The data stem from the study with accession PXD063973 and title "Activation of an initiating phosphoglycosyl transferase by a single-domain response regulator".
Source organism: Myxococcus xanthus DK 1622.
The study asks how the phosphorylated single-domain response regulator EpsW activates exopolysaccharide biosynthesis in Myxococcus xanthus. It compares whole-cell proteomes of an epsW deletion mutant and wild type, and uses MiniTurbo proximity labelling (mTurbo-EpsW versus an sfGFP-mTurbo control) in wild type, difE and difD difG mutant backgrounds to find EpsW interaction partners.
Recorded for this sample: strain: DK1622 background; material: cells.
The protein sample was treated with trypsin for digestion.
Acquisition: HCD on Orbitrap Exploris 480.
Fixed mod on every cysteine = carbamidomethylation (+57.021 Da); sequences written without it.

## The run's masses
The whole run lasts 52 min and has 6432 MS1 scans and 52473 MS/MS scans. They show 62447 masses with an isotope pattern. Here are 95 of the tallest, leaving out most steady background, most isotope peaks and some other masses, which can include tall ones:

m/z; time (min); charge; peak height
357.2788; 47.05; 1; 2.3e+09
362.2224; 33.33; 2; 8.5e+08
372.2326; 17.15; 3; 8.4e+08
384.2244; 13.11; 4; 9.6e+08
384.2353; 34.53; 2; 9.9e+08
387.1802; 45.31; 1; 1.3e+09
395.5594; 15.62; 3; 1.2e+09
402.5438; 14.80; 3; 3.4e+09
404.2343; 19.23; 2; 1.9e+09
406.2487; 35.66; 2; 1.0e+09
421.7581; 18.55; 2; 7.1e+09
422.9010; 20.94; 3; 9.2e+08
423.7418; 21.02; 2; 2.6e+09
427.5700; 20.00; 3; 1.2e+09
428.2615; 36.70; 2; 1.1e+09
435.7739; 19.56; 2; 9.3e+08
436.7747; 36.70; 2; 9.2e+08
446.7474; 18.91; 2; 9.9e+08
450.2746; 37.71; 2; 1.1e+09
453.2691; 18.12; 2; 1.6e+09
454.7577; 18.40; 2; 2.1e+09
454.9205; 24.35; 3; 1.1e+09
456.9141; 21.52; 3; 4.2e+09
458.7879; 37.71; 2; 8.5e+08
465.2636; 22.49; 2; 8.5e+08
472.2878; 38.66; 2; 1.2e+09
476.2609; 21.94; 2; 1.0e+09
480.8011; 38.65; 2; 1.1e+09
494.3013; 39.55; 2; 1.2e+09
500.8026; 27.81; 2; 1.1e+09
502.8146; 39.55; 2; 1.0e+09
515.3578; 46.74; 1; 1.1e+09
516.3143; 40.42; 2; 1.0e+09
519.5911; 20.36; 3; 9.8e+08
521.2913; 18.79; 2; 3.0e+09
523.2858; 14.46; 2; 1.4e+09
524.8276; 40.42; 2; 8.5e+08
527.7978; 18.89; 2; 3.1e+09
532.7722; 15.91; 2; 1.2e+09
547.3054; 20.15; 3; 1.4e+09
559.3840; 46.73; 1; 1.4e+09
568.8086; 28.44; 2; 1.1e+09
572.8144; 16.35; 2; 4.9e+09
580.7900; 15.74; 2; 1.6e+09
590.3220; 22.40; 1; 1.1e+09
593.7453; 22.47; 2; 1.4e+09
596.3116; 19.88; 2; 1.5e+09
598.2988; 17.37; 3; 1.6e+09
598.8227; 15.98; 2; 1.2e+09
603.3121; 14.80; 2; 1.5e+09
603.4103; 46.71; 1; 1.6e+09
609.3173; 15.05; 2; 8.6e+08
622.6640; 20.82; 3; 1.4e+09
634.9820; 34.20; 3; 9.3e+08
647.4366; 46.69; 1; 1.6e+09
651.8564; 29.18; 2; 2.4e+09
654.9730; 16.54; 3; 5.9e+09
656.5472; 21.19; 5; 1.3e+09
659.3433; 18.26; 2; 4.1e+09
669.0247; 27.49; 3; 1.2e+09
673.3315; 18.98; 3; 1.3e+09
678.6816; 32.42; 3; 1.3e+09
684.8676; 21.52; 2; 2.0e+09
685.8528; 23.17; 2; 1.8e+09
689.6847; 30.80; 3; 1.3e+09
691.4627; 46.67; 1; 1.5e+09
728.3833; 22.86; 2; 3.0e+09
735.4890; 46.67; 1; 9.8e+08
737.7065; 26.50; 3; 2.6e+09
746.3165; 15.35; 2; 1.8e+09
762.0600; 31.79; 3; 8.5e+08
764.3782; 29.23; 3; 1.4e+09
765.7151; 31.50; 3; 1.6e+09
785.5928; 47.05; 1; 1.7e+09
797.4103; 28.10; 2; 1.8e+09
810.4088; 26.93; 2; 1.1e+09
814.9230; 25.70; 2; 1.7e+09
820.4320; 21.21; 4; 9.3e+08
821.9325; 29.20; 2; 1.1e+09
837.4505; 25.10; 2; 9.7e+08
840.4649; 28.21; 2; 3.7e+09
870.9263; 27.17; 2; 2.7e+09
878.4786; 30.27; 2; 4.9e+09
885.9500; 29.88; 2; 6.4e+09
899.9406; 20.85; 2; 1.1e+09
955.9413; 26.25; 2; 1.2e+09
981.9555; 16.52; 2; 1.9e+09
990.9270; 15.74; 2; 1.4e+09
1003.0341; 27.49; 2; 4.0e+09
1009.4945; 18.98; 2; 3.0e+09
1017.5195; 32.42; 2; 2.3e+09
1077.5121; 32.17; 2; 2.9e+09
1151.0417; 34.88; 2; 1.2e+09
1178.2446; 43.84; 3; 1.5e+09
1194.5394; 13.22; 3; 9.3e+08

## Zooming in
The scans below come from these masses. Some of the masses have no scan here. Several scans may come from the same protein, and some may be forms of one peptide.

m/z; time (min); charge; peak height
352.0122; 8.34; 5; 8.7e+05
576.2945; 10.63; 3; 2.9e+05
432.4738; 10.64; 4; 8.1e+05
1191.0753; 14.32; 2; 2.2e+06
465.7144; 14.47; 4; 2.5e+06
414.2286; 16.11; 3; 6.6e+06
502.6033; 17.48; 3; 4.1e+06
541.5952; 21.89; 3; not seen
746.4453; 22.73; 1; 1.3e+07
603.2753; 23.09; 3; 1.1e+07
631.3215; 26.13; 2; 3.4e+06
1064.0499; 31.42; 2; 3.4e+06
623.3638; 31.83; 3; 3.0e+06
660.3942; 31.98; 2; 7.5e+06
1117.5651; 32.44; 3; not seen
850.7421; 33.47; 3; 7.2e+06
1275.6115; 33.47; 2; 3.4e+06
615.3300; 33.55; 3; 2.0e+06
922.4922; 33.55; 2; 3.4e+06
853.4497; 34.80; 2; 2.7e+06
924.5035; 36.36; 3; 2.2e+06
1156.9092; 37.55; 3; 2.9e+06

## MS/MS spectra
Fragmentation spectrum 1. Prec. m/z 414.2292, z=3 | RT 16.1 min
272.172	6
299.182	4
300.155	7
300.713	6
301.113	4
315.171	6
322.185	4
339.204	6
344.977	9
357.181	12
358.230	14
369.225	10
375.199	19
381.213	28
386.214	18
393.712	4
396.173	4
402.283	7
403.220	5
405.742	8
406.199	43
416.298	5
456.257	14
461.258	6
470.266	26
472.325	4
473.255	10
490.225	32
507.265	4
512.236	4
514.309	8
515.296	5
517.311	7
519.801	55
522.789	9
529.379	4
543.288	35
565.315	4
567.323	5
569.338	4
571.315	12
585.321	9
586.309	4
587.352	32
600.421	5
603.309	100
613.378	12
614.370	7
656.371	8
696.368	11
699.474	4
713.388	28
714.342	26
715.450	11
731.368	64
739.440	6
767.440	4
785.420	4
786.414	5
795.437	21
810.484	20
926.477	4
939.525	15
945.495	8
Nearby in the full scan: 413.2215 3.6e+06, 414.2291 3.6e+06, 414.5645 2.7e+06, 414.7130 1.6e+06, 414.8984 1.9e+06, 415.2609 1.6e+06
Best match: AMVEALRPEPK
Confidence: 99%
Protein: UDP-glucose 4-epimerase (MXAN_1947, Q1DAY8)
What each peak is: y9++ at 519.801, y4+ at 470.266, y7+ at 810.484, b7++ at 386.214, y8+ at 939.525, y10++ at 585.321, y7++ at 405.742, y8-H2O++ at 461.258, y6+ at 739.440
Likely co-fragmented peptide: LGLSSPPR (2+, m/z 413.74): y2+ at 272.172, y3+ at 369.225, y4+ at 456.257, y5+ at 543.288, y6+ at 656.371

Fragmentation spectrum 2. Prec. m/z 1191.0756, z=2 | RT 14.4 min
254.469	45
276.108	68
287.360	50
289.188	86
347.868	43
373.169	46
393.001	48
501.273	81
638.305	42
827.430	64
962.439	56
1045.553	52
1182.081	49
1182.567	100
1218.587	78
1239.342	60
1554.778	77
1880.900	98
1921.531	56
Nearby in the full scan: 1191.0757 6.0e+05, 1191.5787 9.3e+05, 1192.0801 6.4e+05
Best match: unassigned

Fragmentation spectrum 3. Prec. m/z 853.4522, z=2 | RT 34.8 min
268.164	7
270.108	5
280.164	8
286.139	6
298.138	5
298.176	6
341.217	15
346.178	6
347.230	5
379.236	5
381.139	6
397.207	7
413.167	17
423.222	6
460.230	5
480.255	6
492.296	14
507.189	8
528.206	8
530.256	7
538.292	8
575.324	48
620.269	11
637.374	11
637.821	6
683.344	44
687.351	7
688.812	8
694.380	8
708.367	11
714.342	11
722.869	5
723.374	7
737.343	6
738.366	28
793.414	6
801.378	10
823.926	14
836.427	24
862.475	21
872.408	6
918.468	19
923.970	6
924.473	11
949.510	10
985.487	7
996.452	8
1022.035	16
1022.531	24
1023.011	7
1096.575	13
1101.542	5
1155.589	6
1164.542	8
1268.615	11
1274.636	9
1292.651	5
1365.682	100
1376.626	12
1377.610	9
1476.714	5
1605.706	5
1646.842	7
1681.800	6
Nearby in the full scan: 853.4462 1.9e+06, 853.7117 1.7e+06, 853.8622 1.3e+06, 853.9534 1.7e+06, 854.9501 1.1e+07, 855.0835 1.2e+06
Best match: VIQPGDFIQTDFGIR
Confidence: 99%
Protein: Peptidase, M24 (Methionyl aminopeptidase 1) family (MXAN_0764, Q1DE93)
What each peak is: y12+ at 1365.682, y12++ at 683.344, y13-H2O++ at 738.366, y7+ at 836.427, b3+ at 341.217, y4+ at 492.296, y9+ at 1096.575, y6+ at 708.367, y11+ at 1268.615, y8+ at 949.510, y13-NH3+ at 1476.714, internal PGD at 270.108

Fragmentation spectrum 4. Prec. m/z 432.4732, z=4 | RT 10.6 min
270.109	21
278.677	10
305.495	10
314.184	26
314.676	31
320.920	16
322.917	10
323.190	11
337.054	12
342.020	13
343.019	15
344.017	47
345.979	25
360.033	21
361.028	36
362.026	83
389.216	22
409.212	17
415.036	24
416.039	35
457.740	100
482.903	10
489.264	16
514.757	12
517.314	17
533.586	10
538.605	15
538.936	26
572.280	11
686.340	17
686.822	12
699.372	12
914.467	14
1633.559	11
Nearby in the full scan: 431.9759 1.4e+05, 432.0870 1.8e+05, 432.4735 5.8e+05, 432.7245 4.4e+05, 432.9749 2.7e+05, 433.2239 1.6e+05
Best match: LNKDLDNPGDQKVDR
Confidence: 99%
Protein: Conserved domain protein (MXAN_3353, Q1D723)
What each peak is: y8++ at 457.740, y5-NH3++ at 314.676, y5-H2O++ at 314.184, y14+++ 13C at 538.936, y3+ at 389.216, internal PGD at 270.109, y4+ at 517.314, y12++ at 686.340, y7++ at 409.212, y14+++ at 538.605, y8+ at 914.467, b6+ at 699.372, y9++ at 514.757, y10++ at 572.280, y5++ at 323.190, y8+++ at 305.495

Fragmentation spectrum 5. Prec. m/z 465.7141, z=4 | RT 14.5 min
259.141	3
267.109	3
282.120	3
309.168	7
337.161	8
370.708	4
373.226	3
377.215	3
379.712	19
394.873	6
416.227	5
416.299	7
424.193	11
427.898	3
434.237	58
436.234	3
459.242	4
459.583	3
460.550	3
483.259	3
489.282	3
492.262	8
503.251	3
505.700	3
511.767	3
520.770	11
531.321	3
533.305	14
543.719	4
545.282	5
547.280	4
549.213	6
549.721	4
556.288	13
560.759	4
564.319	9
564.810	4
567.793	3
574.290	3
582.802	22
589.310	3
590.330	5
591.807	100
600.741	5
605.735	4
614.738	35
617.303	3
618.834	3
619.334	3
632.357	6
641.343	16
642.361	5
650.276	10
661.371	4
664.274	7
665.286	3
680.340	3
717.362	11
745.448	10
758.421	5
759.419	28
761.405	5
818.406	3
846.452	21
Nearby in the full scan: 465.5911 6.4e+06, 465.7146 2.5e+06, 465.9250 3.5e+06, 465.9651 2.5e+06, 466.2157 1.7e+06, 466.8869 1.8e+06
Best match: MSEEEHHSFNVVGTTR
Confidence: 90%
Protein: UDP-glucose 4-epimerase (MXAN_1947, Q1DAY8)
What each peak is: y4+ at 434.237, b10++ at 614.738, y5+ at 533.305, b11++ at 664.274, y4-H2O+ at 416.227, b10-H2O++ at 605.735, y3+ at 377.215, y2-NH3+ at 259.141

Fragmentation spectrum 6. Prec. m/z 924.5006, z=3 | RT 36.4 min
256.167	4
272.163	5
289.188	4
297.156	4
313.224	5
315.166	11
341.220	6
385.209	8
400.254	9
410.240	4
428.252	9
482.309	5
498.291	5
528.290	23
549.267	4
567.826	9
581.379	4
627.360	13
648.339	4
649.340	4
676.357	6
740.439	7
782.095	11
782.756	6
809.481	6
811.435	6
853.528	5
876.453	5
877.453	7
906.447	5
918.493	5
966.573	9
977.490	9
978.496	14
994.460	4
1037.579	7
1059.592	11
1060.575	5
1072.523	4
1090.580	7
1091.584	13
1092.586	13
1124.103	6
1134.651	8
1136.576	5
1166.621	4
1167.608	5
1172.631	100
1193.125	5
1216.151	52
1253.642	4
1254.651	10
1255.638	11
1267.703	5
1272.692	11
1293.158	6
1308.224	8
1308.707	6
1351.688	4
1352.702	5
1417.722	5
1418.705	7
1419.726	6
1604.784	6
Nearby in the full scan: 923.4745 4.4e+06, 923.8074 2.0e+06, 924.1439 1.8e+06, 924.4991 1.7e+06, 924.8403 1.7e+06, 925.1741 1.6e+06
Best match: GVALSPEGEATALRDVAPLDEVVPLPR
Confidence: 90%
Protein: Peptidase, M24 (Methionyl aminopeptidase 1) family (MXAN_0764, Q1DE93)
What each peak is: y22++ at 1172.631, y23++ at 1216.151, y24++ at 1272.692, y20++ at 1059.592, b5+ at 428.252, y10++ at 567.826, a5+ at 400.254, y25++ at 1308.224, y10+ at 1134.651, b4+ at 341.220, y21++ at 1124.103, y7+ at 809.481, y4+ at 482.309, a4+ at 313.224, internal ALS at 272.163, precursor-H2O+++ at 918.493, b14+ at 1352.702, b23-H2O++ at 1136.576, b5-H2O+ at 410.240, y5+ at 581.379

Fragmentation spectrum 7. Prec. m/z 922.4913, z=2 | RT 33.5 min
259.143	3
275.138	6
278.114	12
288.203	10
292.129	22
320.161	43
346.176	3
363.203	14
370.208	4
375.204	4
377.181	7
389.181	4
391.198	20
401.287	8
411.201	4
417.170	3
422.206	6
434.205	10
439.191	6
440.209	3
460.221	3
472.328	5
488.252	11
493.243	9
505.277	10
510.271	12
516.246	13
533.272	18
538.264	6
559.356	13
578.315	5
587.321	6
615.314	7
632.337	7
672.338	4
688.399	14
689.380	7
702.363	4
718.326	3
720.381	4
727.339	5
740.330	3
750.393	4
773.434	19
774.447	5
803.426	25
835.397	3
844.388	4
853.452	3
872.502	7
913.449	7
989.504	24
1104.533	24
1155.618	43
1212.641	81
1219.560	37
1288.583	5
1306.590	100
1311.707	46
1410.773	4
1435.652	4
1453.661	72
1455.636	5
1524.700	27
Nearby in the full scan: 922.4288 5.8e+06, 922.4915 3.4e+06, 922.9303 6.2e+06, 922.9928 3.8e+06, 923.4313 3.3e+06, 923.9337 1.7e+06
Best match: GVYNVVGPGEVPLSAVMR
Confidence: 90%
Protein: UDP-glucose 4-epimerase (MXAN_1947, Q1DAY8)
What each peak is: y12+ at 1212.641, y13+ at 1311.707, b3+ at 320.161, y11+ at 1155.618, y7+ at 773.434, b5+ at 533.272, b5-NH3+ at 516.246, b4+ at 434.205, a5+ at 505.277, y8+ at 872.502, internal VYN at 377.181, b6+ at 632.337, b6-NH3+ at 615.314, y11++ at 578.315, b7-NH3+ at 672.338, y14+ at 1410.773, internal NVVG at 370.208
Likely co-fragmented peptide: VGYAFSDDWDESALLR (2+, m/z 922.43): y2+ at 288.203, b4+ at 391.198, y3+ at 401.287, y4+ at 472.328, b5+ at 538.264, y5+ at 559.356, y6+ at 688.399, b7+ at 740.330, y7+ at 803.426, y8+ at 989.504, y9+ at 1104.533, y10+ at 1219.560, y11+ at 1306.590, y12+ at 1453.661, y13+ at 1524.700

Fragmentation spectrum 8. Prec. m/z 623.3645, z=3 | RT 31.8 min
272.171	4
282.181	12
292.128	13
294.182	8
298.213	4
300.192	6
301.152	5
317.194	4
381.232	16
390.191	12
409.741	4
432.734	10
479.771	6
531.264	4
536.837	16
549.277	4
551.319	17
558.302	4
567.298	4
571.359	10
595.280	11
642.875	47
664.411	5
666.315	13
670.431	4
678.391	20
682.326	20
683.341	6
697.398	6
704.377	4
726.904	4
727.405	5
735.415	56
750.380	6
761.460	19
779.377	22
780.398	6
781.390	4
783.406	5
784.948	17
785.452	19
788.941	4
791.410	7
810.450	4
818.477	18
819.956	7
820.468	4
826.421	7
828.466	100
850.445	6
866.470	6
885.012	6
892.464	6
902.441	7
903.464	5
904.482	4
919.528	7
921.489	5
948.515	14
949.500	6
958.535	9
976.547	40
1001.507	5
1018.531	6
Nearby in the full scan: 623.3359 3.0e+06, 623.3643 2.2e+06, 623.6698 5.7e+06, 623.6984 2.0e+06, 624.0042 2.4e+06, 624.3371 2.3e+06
Best match: VLSVNAPDFVTVVVRPR
Confidence: 99%
Protein: NAD dependent epimerase/dehydratase family protein (MXAN_5850, Q1D036)
What each peak is: y15++ at 828.466, y13++ at 735.415, y11++ at 642.875, y12++ at 678.391, y14++ 13C at 785.452, y14++ at 784.948, y9++ at 536.837, b3-H2O+ at 282.181, y15-NH3++ at 819.956, b3+ at 300.192, y16++ at 885.012, internal SVN at 301.152, y13-NH3++ 13C at 727.405, y13-NH3++ at 726.904, y2+ at 272.171, internal VVV at 298.213
Likely co-fragmented peptide: YQKFDPIGTGPLGTVFK (3+, m/z 623.34): b2+ at 292.128, y2+ at 294.182, y5+ at 551.319, y7+ at 761.460, b6+ at 779.377, y8+ at 818.477, y9+ at 919.528, y10+ at 976.547

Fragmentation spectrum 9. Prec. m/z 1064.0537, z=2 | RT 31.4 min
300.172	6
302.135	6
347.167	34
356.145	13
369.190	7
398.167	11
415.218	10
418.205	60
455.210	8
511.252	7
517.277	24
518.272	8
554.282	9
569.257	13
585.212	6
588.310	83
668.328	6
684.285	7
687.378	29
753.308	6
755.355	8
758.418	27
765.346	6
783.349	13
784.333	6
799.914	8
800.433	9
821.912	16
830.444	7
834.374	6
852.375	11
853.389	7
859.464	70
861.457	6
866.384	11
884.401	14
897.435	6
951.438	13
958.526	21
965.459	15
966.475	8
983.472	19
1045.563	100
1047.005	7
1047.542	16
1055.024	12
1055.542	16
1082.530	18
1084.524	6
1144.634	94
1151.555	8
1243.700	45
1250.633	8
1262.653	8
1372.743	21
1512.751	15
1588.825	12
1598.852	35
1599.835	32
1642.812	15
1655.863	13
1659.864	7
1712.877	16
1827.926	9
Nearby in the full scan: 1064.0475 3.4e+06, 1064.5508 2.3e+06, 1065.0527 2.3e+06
Best match: LSVDGGPEEVVSVTAVAVAN(+0.98)GR
Confidence: 95%
Protein: DAGKc domain-containing protein (MXAN_4683, Q1D3C4)
What each peak is: y11+ at 1045.563, y12+ at 1144.634, y6+ at 588.310, y9+ at 859.464, y4+ at 418.205, y13+ at 1243.700, y16+ at 1598.852, y3+ at 347.167, y7+ at 687.378, y8+ at 758.418, y5+ at 517.277, y10+ at 958.526, y14+ at 1372.743, b10+ at 983.472, b11+ at 1082.530, precursor-NH3++ at 1055.542, y18+ at 1712.877, b10-H2O+ at 965.459, b9+ at 884.401, y17+ at 1655.863, internal PEE at 356.145, b9-H2O+ at 866.384, b4+ at 415.218, y19+ at 1827.926, internal PEEVV at 554.282, y16++ at 799.914, internal PEEV at 455.210, b8+ at 755.355, b13-H2O+ at 1250.633, b12-H2O+ at 1151.555, b6-H2O+ at 511.252, internal SVD at 302.135

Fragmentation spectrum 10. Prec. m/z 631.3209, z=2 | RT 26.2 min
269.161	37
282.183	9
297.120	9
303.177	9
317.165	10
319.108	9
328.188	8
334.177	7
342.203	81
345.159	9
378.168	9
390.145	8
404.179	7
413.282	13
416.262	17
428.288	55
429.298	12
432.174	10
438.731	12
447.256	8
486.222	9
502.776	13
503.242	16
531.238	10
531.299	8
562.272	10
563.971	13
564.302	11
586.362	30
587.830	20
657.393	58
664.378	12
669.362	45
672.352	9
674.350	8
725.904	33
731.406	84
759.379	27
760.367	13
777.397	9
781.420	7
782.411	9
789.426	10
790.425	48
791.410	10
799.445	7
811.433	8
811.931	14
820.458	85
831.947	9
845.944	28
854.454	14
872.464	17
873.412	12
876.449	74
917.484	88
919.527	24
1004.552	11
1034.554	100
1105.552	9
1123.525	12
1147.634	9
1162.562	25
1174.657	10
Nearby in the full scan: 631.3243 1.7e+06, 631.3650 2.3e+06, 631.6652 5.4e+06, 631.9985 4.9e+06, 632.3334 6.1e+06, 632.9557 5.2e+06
Best match: VGGMWVTDIQR
Confidence: 99%
Protein: Peptidase, M24 (Methionyl aminopeptidase 1) family (MXAN_0764, Q1DE93)
What each peak is: y7+ at 917.484, y6+ at 731.406, y10+ at 1162.562, y3+ at 416.262, a5+ at 503.242, b5+ at 531.238, a4+ at 317.165, y2+ at 303.177, y9+ at 1105.552, b4+ at 345.159

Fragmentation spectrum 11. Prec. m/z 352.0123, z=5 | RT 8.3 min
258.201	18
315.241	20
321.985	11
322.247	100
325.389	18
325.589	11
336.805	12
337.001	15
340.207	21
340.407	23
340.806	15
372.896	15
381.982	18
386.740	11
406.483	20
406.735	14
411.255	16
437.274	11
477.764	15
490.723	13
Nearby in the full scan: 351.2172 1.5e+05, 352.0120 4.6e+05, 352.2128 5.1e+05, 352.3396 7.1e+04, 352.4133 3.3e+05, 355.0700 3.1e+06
Best match: none found

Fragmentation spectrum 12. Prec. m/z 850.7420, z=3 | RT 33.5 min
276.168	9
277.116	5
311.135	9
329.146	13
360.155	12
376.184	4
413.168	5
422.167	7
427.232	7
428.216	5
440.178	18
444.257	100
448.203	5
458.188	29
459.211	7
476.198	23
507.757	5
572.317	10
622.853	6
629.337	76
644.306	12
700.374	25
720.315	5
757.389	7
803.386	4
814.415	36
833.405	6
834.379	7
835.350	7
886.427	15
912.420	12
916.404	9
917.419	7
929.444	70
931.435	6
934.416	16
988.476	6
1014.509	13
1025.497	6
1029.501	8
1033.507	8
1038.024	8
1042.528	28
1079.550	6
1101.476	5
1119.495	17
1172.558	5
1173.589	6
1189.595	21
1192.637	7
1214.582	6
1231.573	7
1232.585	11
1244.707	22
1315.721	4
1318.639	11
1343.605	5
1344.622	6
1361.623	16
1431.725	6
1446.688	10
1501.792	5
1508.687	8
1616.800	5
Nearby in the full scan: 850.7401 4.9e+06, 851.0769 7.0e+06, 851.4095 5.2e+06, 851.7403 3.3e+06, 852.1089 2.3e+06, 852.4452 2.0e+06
Best match: SGTTEPFDVGQLEFIDNAGQPATR
Confidence: 99%
Protein: DAGKc domain-containing protein (MXAN_4683, Q1D3C4)
What each peak is: y4+ at 444.257, y6+ at 629.337, y9+ at 929.444, y8+ at 814.415, b5-H2O+ at 458.188, y10+ at 1042.528, y7+ at 700.374, b5+ at 476.198, y11+ at 1189.595, b11+ at 1119.495, b13+ at 1361.623, b9+ at 934.416, b4-H2O+ at 329.146, internal PFD at 360.155, internal PFDVGQ at 644.306, y9-NH3+ at 912.420, y12+ at 1318.639, b12+ at 1232.585, y5+ at 572.317, b9-H2O+ at 916.404, y2+ at 276.168, y19-NH3++ at 1029.501, b14+ at 1508.687, y19++ at 1038.024, b8+ at 835.350, y4-NH3+ at 427.232, y10-NH3+ at 1025.497, b12-H2O+ at 1214.582, y13+ at 1431.725, b7+ at 720.315, b11-H2O+ at 1101.476, b13-H2O+ at 1343.605, internal GQLE at 428.216, y11-NH3+ at 1172.558, internal EF at 277.116, a5+ at 448.203, y15+ at 1616.800, internal FID at 376.184

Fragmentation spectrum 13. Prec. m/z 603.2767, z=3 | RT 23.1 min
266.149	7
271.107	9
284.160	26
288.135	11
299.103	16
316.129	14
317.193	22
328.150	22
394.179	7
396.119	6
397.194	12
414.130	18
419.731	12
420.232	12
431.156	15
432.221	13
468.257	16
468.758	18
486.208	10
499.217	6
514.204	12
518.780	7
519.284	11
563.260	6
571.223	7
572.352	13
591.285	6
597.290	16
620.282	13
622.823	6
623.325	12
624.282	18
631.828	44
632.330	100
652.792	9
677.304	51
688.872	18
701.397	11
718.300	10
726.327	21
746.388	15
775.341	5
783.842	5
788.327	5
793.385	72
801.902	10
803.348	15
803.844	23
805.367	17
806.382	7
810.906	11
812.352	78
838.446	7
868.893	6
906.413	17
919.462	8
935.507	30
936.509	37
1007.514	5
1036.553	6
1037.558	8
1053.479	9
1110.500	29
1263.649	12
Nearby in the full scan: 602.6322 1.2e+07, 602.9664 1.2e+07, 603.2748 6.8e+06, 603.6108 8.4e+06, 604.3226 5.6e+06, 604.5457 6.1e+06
Best match: ALGDFGHGFTQGGMDAAR
Confidence: 99%
Protein: DAGKc domain-containing protein (MXAN_4683, Q1D3C4)
What each peak is: y16++ at 812.352, y7+ at 677.304, y11+ at 1110.500, y16-NH3++ at 803.844, y3+ at 317.193, y14++ at 726.327, y12++ at 624.282, y8+ at 805.367, y9+ at 906.413, y16-H2O++ at 803.348, y6+ at 620.282, y4+ at 432.221, y10+ at 1053.479, y13++ at 652.792, y8-H2O++ at 394.179, y5+ at 563.260, y17++ at 868.893, y15++ at 783.842
Likely co-fragmented peptide: WEDLPETPHEGAGVLR (3+, m/z 602.63): b2+ at 316.129, b3+ at 431.156, y6+ at 572.352, y7+ at 701.397, y9+ at 935.507, y10+ at 1036.553

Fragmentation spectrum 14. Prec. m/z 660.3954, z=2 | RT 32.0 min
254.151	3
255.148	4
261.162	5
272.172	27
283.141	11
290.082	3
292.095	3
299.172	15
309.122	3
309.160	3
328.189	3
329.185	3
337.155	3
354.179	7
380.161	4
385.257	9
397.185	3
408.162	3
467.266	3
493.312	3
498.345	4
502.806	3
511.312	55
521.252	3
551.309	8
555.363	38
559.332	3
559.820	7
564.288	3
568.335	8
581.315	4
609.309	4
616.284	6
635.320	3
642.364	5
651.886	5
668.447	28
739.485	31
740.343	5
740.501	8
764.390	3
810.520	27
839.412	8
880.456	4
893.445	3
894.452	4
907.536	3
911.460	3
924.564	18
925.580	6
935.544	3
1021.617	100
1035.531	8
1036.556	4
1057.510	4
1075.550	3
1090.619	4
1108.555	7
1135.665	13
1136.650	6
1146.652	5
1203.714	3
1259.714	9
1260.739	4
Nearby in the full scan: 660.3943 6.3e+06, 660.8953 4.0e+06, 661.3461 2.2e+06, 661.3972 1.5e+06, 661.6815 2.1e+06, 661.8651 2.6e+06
Best match: ALNPNAALGLIPR
Confidence: 99%
Protein: DAGKc domain-containing protein (MXAN_4683, Q1D3C4)
What each peak is: y10+ at 1021.617, y10++ at 511.312, y5+ at 555.363, y7+ at 739.485, y6+ at 668.447, y2+ at 272.172, y8+ at 810.520, y9+ at 924.564, b3+ at 299.172, y11+ at 1135.665, internal PNA at 283.141, y3+ at 385.257, y11++ at 568.335, internal PNAA at 354.179, y11-NH3++ at 559.820, precursor-NH3++ at 651.886, y4+ at 498.345, y2-NH3+ at 255.148, internal PNAAL at 467.266, b7-NH3+ at 635.320, y9-NH3+ at 907.536, internal NPNA at 397.185

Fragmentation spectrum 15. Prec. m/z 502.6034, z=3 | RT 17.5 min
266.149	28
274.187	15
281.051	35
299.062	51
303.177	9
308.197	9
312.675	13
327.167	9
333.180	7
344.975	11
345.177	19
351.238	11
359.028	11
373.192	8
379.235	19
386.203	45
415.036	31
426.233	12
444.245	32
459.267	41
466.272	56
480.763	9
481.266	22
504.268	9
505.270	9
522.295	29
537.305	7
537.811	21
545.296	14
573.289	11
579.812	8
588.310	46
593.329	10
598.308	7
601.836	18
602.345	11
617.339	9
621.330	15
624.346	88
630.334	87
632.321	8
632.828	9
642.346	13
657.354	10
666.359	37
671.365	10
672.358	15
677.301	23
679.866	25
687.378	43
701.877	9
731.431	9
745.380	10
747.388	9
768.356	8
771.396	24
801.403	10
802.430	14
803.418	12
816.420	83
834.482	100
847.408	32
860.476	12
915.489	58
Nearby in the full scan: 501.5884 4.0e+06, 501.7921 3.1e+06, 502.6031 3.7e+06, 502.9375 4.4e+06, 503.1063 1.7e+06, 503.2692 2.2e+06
Best match: FVTDKVEVEGQVR
Confidence: 99%
Protein: NAD-dependent epimerase/dehydratase domain-containing protein (MXAN_4027, Q1D567)
What each peak is: y11++ at 630.334, y7+ at 816.420, y8+ at 915.489, y5+ at 588.310, y6+ at 687.378, y4+ at 459.267, internal VTDK at 444.245, y9++ at 522.295, y12++ at 679.866, internal TDK at 345.177, y2+ at 274.187, y11-H2O++ at 621.330, internal TDK-H2O at 327.167, y10++ at 579.812

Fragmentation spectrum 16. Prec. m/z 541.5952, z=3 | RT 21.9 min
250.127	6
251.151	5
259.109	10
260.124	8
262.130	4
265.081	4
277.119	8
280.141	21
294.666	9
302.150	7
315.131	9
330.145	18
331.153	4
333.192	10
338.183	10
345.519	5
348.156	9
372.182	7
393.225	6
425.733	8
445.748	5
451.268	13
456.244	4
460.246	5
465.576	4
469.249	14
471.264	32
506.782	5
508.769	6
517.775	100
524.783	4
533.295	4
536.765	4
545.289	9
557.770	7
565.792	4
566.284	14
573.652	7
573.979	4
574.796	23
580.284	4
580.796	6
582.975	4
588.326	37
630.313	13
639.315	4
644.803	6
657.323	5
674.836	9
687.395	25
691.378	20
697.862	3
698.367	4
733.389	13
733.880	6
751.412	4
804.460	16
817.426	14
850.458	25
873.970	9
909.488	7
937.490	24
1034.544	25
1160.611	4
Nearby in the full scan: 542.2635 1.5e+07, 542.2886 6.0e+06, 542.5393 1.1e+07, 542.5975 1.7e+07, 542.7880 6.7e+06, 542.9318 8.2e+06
Best match: unknown

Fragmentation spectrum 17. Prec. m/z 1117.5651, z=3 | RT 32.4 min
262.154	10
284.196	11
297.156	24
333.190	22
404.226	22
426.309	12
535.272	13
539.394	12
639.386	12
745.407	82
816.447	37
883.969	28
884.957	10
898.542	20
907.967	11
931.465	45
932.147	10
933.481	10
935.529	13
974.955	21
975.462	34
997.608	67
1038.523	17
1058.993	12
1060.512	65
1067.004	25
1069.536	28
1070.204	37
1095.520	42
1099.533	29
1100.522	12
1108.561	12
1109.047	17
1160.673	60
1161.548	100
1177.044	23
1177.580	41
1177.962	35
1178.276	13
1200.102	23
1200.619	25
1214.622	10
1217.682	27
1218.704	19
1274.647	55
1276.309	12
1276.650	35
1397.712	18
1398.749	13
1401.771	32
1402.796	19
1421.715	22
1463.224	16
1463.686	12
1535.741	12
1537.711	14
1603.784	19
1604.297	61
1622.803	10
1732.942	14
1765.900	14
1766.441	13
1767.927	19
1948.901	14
Best match: KVVVLSSANVYGPSPDNSNFLTEDAPLMAASR selected as M+1
Confidence: 99%
Protein: UDP-glucose 4-epimerase (MXAN_1947, Q1DAY8)
What each peak is: y11+ at 1161.548, y7+ at 745.407, b10+ at 997.608, y10+ at 1060.512, b11+ at 1160.673, y12+ at 1274.647, y9+ at 931.465, y21++ at 1095.520, y8+ at 816.447, y18++ 13C at 975.462, b14+ at 1401.771, b12+ at 1217.682, y20++ at 1067.004, y22++ at 1177.044, y13+ at 1421.715, y3+ at 333.190, y4+ at 404.226, y18++ at 974.955, b9+ at 898.542, b20++ at 1038.523, y18+ at 1948.901, y5+ at 535.272, y14+ at 1535.741, b5+ at 539.394, b4+ at 426.309, b18++ at 907.967, y15+ at 1622.803, y2+ at 262.154

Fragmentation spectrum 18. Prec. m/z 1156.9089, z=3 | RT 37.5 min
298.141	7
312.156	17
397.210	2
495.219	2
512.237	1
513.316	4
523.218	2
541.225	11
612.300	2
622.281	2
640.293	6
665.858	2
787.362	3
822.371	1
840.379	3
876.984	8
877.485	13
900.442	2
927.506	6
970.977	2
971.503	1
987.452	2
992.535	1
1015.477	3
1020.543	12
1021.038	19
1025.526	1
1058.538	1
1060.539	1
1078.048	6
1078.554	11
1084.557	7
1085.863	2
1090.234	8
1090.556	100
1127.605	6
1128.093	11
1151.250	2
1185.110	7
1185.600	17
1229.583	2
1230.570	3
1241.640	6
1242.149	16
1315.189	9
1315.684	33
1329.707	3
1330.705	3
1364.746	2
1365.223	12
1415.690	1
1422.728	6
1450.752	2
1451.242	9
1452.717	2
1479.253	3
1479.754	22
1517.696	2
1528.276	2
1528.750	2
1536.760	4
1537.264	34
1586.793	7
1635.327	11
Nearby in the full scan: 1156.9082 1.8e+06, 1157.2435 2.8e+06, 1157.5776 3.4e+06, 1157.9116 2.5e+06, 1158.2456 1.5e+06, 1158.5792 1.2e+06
Best match: AEPVDGGDVFLDVDGETPGRLPCTMTLLPGAIR
Confidence: 90%
Protein: DAGKc domain-containing protein (MXAN_4683, Q1D3C4)
What each peak is: y19++ 13C at 1021.038, y23++ 13C at 1242.149, y16++ 13C at 877.485, y19++ at 1020.543, y20++ 13C at 1078.554, y24++ at 1315.189, y16++ at 876.984, y22++ at 1185.110, b3+ at 298.141, y17++ at 927.506, y21++ at 1127.605, y23++ at 1241.640, y20++ at 1078.048, y29++ at 1536.760, y5+ at 513.316, y28++ at 1479.253, y12+ 13C at 1330.705, b9+ at 840.379, y12+ at 1329.707, b4+ at 397.210, b10+ at 987.452, y27++ at 1450.752, precursor-NH3+++ at 1151.250, y29-NH3++ at 1528.276, b5+ at 512.237, b9-H2O+ at 822.371

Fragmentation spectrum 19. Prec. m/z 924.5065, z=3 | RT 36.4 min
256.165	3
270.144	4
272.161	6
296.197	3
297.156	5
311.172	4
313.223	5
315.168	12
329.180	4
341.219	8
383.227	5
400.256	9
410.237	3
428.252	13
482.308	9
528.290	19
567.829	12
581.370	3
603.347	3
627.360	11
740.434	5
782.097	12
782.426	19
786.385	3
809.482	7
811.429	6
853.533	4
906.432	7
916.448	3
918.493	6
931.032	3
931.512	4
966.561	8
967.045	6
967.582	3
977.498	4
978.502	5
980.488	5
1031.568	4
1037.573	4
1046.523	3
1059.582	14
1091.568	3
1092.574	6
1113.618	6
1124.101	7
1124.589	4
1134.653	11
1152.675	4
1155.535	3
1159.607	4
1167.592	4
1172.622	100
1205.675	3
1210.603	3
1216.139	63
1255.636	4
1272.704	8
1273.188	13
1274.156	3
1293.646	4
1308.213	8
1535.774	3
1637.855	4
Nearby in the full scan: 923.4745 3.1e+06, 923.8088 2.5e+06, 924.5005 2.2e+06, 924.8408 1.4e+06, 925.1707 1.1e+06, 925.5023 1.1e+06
The same precursor as scan 6 and at about the same time. The peaks in common include that scan's y10+, y10++, y20++, y21++, y22++, y23++, y24++ and y25++.
Best match: GVALSPEGEATALRDVAPLDEVVPLPR
Confidence: 99%
Protein: Peptidase, M24 (Methionyl aminopeptidase 1) family (MXAN_0764, Q1DE93)
What each peak is: y22++ at 1172.622, y23++ at 1216.139, y20++ at 1059.582, b5+ at 428.252, y10++ at 567.829, y10+ at 1134.653, y4+ at 482.308, a5+ at 400.256, y18++ at 966.561, y24++ at 1272.704, y25++ at 1308.213, b4+ at 341.219, y21++ at 1124.101, y7+ at 809.482, precursor-H2O+++ at 918.493, internal ALS at 272.161, a4+ at 313.223, b17+ at 1637.855, y17++ at 931.032, b5-H2O+ at 410.237, y11+ at 1205.675, y11++ at 603.347, b21++ at 1046.523, y5+ at 581.370, internal VVP at 296.197

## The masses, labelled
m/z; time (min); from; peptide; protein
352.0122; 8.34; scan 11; unknown; -
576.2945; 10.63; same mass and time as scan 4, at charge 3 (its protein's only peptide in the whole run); LNKDLDNPGDQKVDR; Conserved domain protein (Q1D723) (rests on one peptide)
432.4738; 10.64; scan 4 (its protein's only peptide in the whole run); LNKDLDNPGDQKVDR; Conserved domain protein (Q1D723) (rests on one peptide)
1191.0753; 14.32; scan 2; unknown; -
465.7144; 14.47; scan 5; MSEEEHHSFNVVGTTR; UDP-glucose 4-epimerase (Q1DAY8)
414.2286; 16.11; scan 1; AMVEALRPEPK; UDP-glucose 4-epimerase (Q1DAY8)
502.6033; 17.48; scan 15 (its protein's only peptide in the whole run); FVTDKVEVEGQVR; NAD-dependent epimerase/dehydratase domain-containing protein (Q1D567) (rests on one peptide)
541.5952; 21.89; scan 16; unknown; -
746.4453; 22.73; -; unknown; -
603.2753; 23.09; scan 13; ALGDFGHGFTQGGMDAAR; DAGKc domain-containing protein (Q1D3C4)
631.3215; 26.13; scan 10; VGGMWVTDIQR; Peptidase, M24 (Methionyl aminopeptidase 1) family (Q1DE93)
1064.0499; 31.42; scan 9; LSVDGGPEEVVSVTAVAVAN(+0.98)GR; DAGKc domain-containing protein (Q1D3C4)
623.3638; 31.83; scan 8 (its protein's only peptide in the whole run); VLSVNAPDFVTVVVRPR; NAD dependent epimerase/dehydratase family protein (Q1D036) (rests on one peptide)
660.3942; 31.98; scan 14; ALNPNAALGLIPR; DAGKc domain-containing protein (Q1D3C4)
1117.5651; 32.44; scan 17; KVVVLSSANVYGPSPDNSNFLTEDAPLMAASR selected as M+1; UDP-glucose 4-epimerase (Q1DAY8)
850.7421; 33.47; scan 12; SGTTEPFDVGQLEFIDNAGQPATR; DAGKc domain-containing protein (Q1D3C4)
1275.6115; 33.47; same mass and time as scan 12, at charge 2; SGTTEPFDVGQLEFIDNAGQPATR; DAGKc domain-containing protein (Q1D3C4)
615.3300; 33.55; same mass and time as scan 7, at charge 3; GVYNVVGPGEVPLSAVMR; UDP-glucose 4-epimerase (Q1DAY8)
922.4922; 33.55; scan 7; GVYNVVGPGEVPLSAVMR; UDP-glucose 4-epimerase (Q1DAY8)
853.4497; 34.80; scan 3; VIQPGDFIQTDFGIR; Peptidase, M24 (Methionyl aminopeptidase 1) family (Q1DE93)
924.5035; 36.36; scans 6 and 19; GVALSPEGEATALRDVAPLDEVVPLPR; Peptidase, M24 (Methionyl aminopeptidase 1) family (Q1DE93)
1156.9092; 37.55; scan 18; AEPVDGGDVFLDVDGETPGRLPCTMTLLPGAIR; DAGKc domain-containing protein (Q1D3C4)

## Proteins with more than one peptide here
- Scans 1, 5, 7 and 17: 4 peptides of UDP-glucose 4-epimerase (MXAN_1947, Q1DAY8). These scans cover residues 78-93, 105-136 and 209-237 of its 307 residues.
- Scans 3, 6, 10 and 19: 3 peptides of Peptidase, M24 (Methionyl aminopeptidase 1) family (MXAN_0764, Q1DE93). These scans cover residues 134-160 and 304-329 of its 485 residues.
- Scans 9, 12, 13, 14 and 18: 5 peptides of DAGKc domain-containing protein (MXAN_4683, Q1D3C4). These scans cover residues 30-47, 82-94, 119-142, 191-212 and 272-304 of its 308 residues.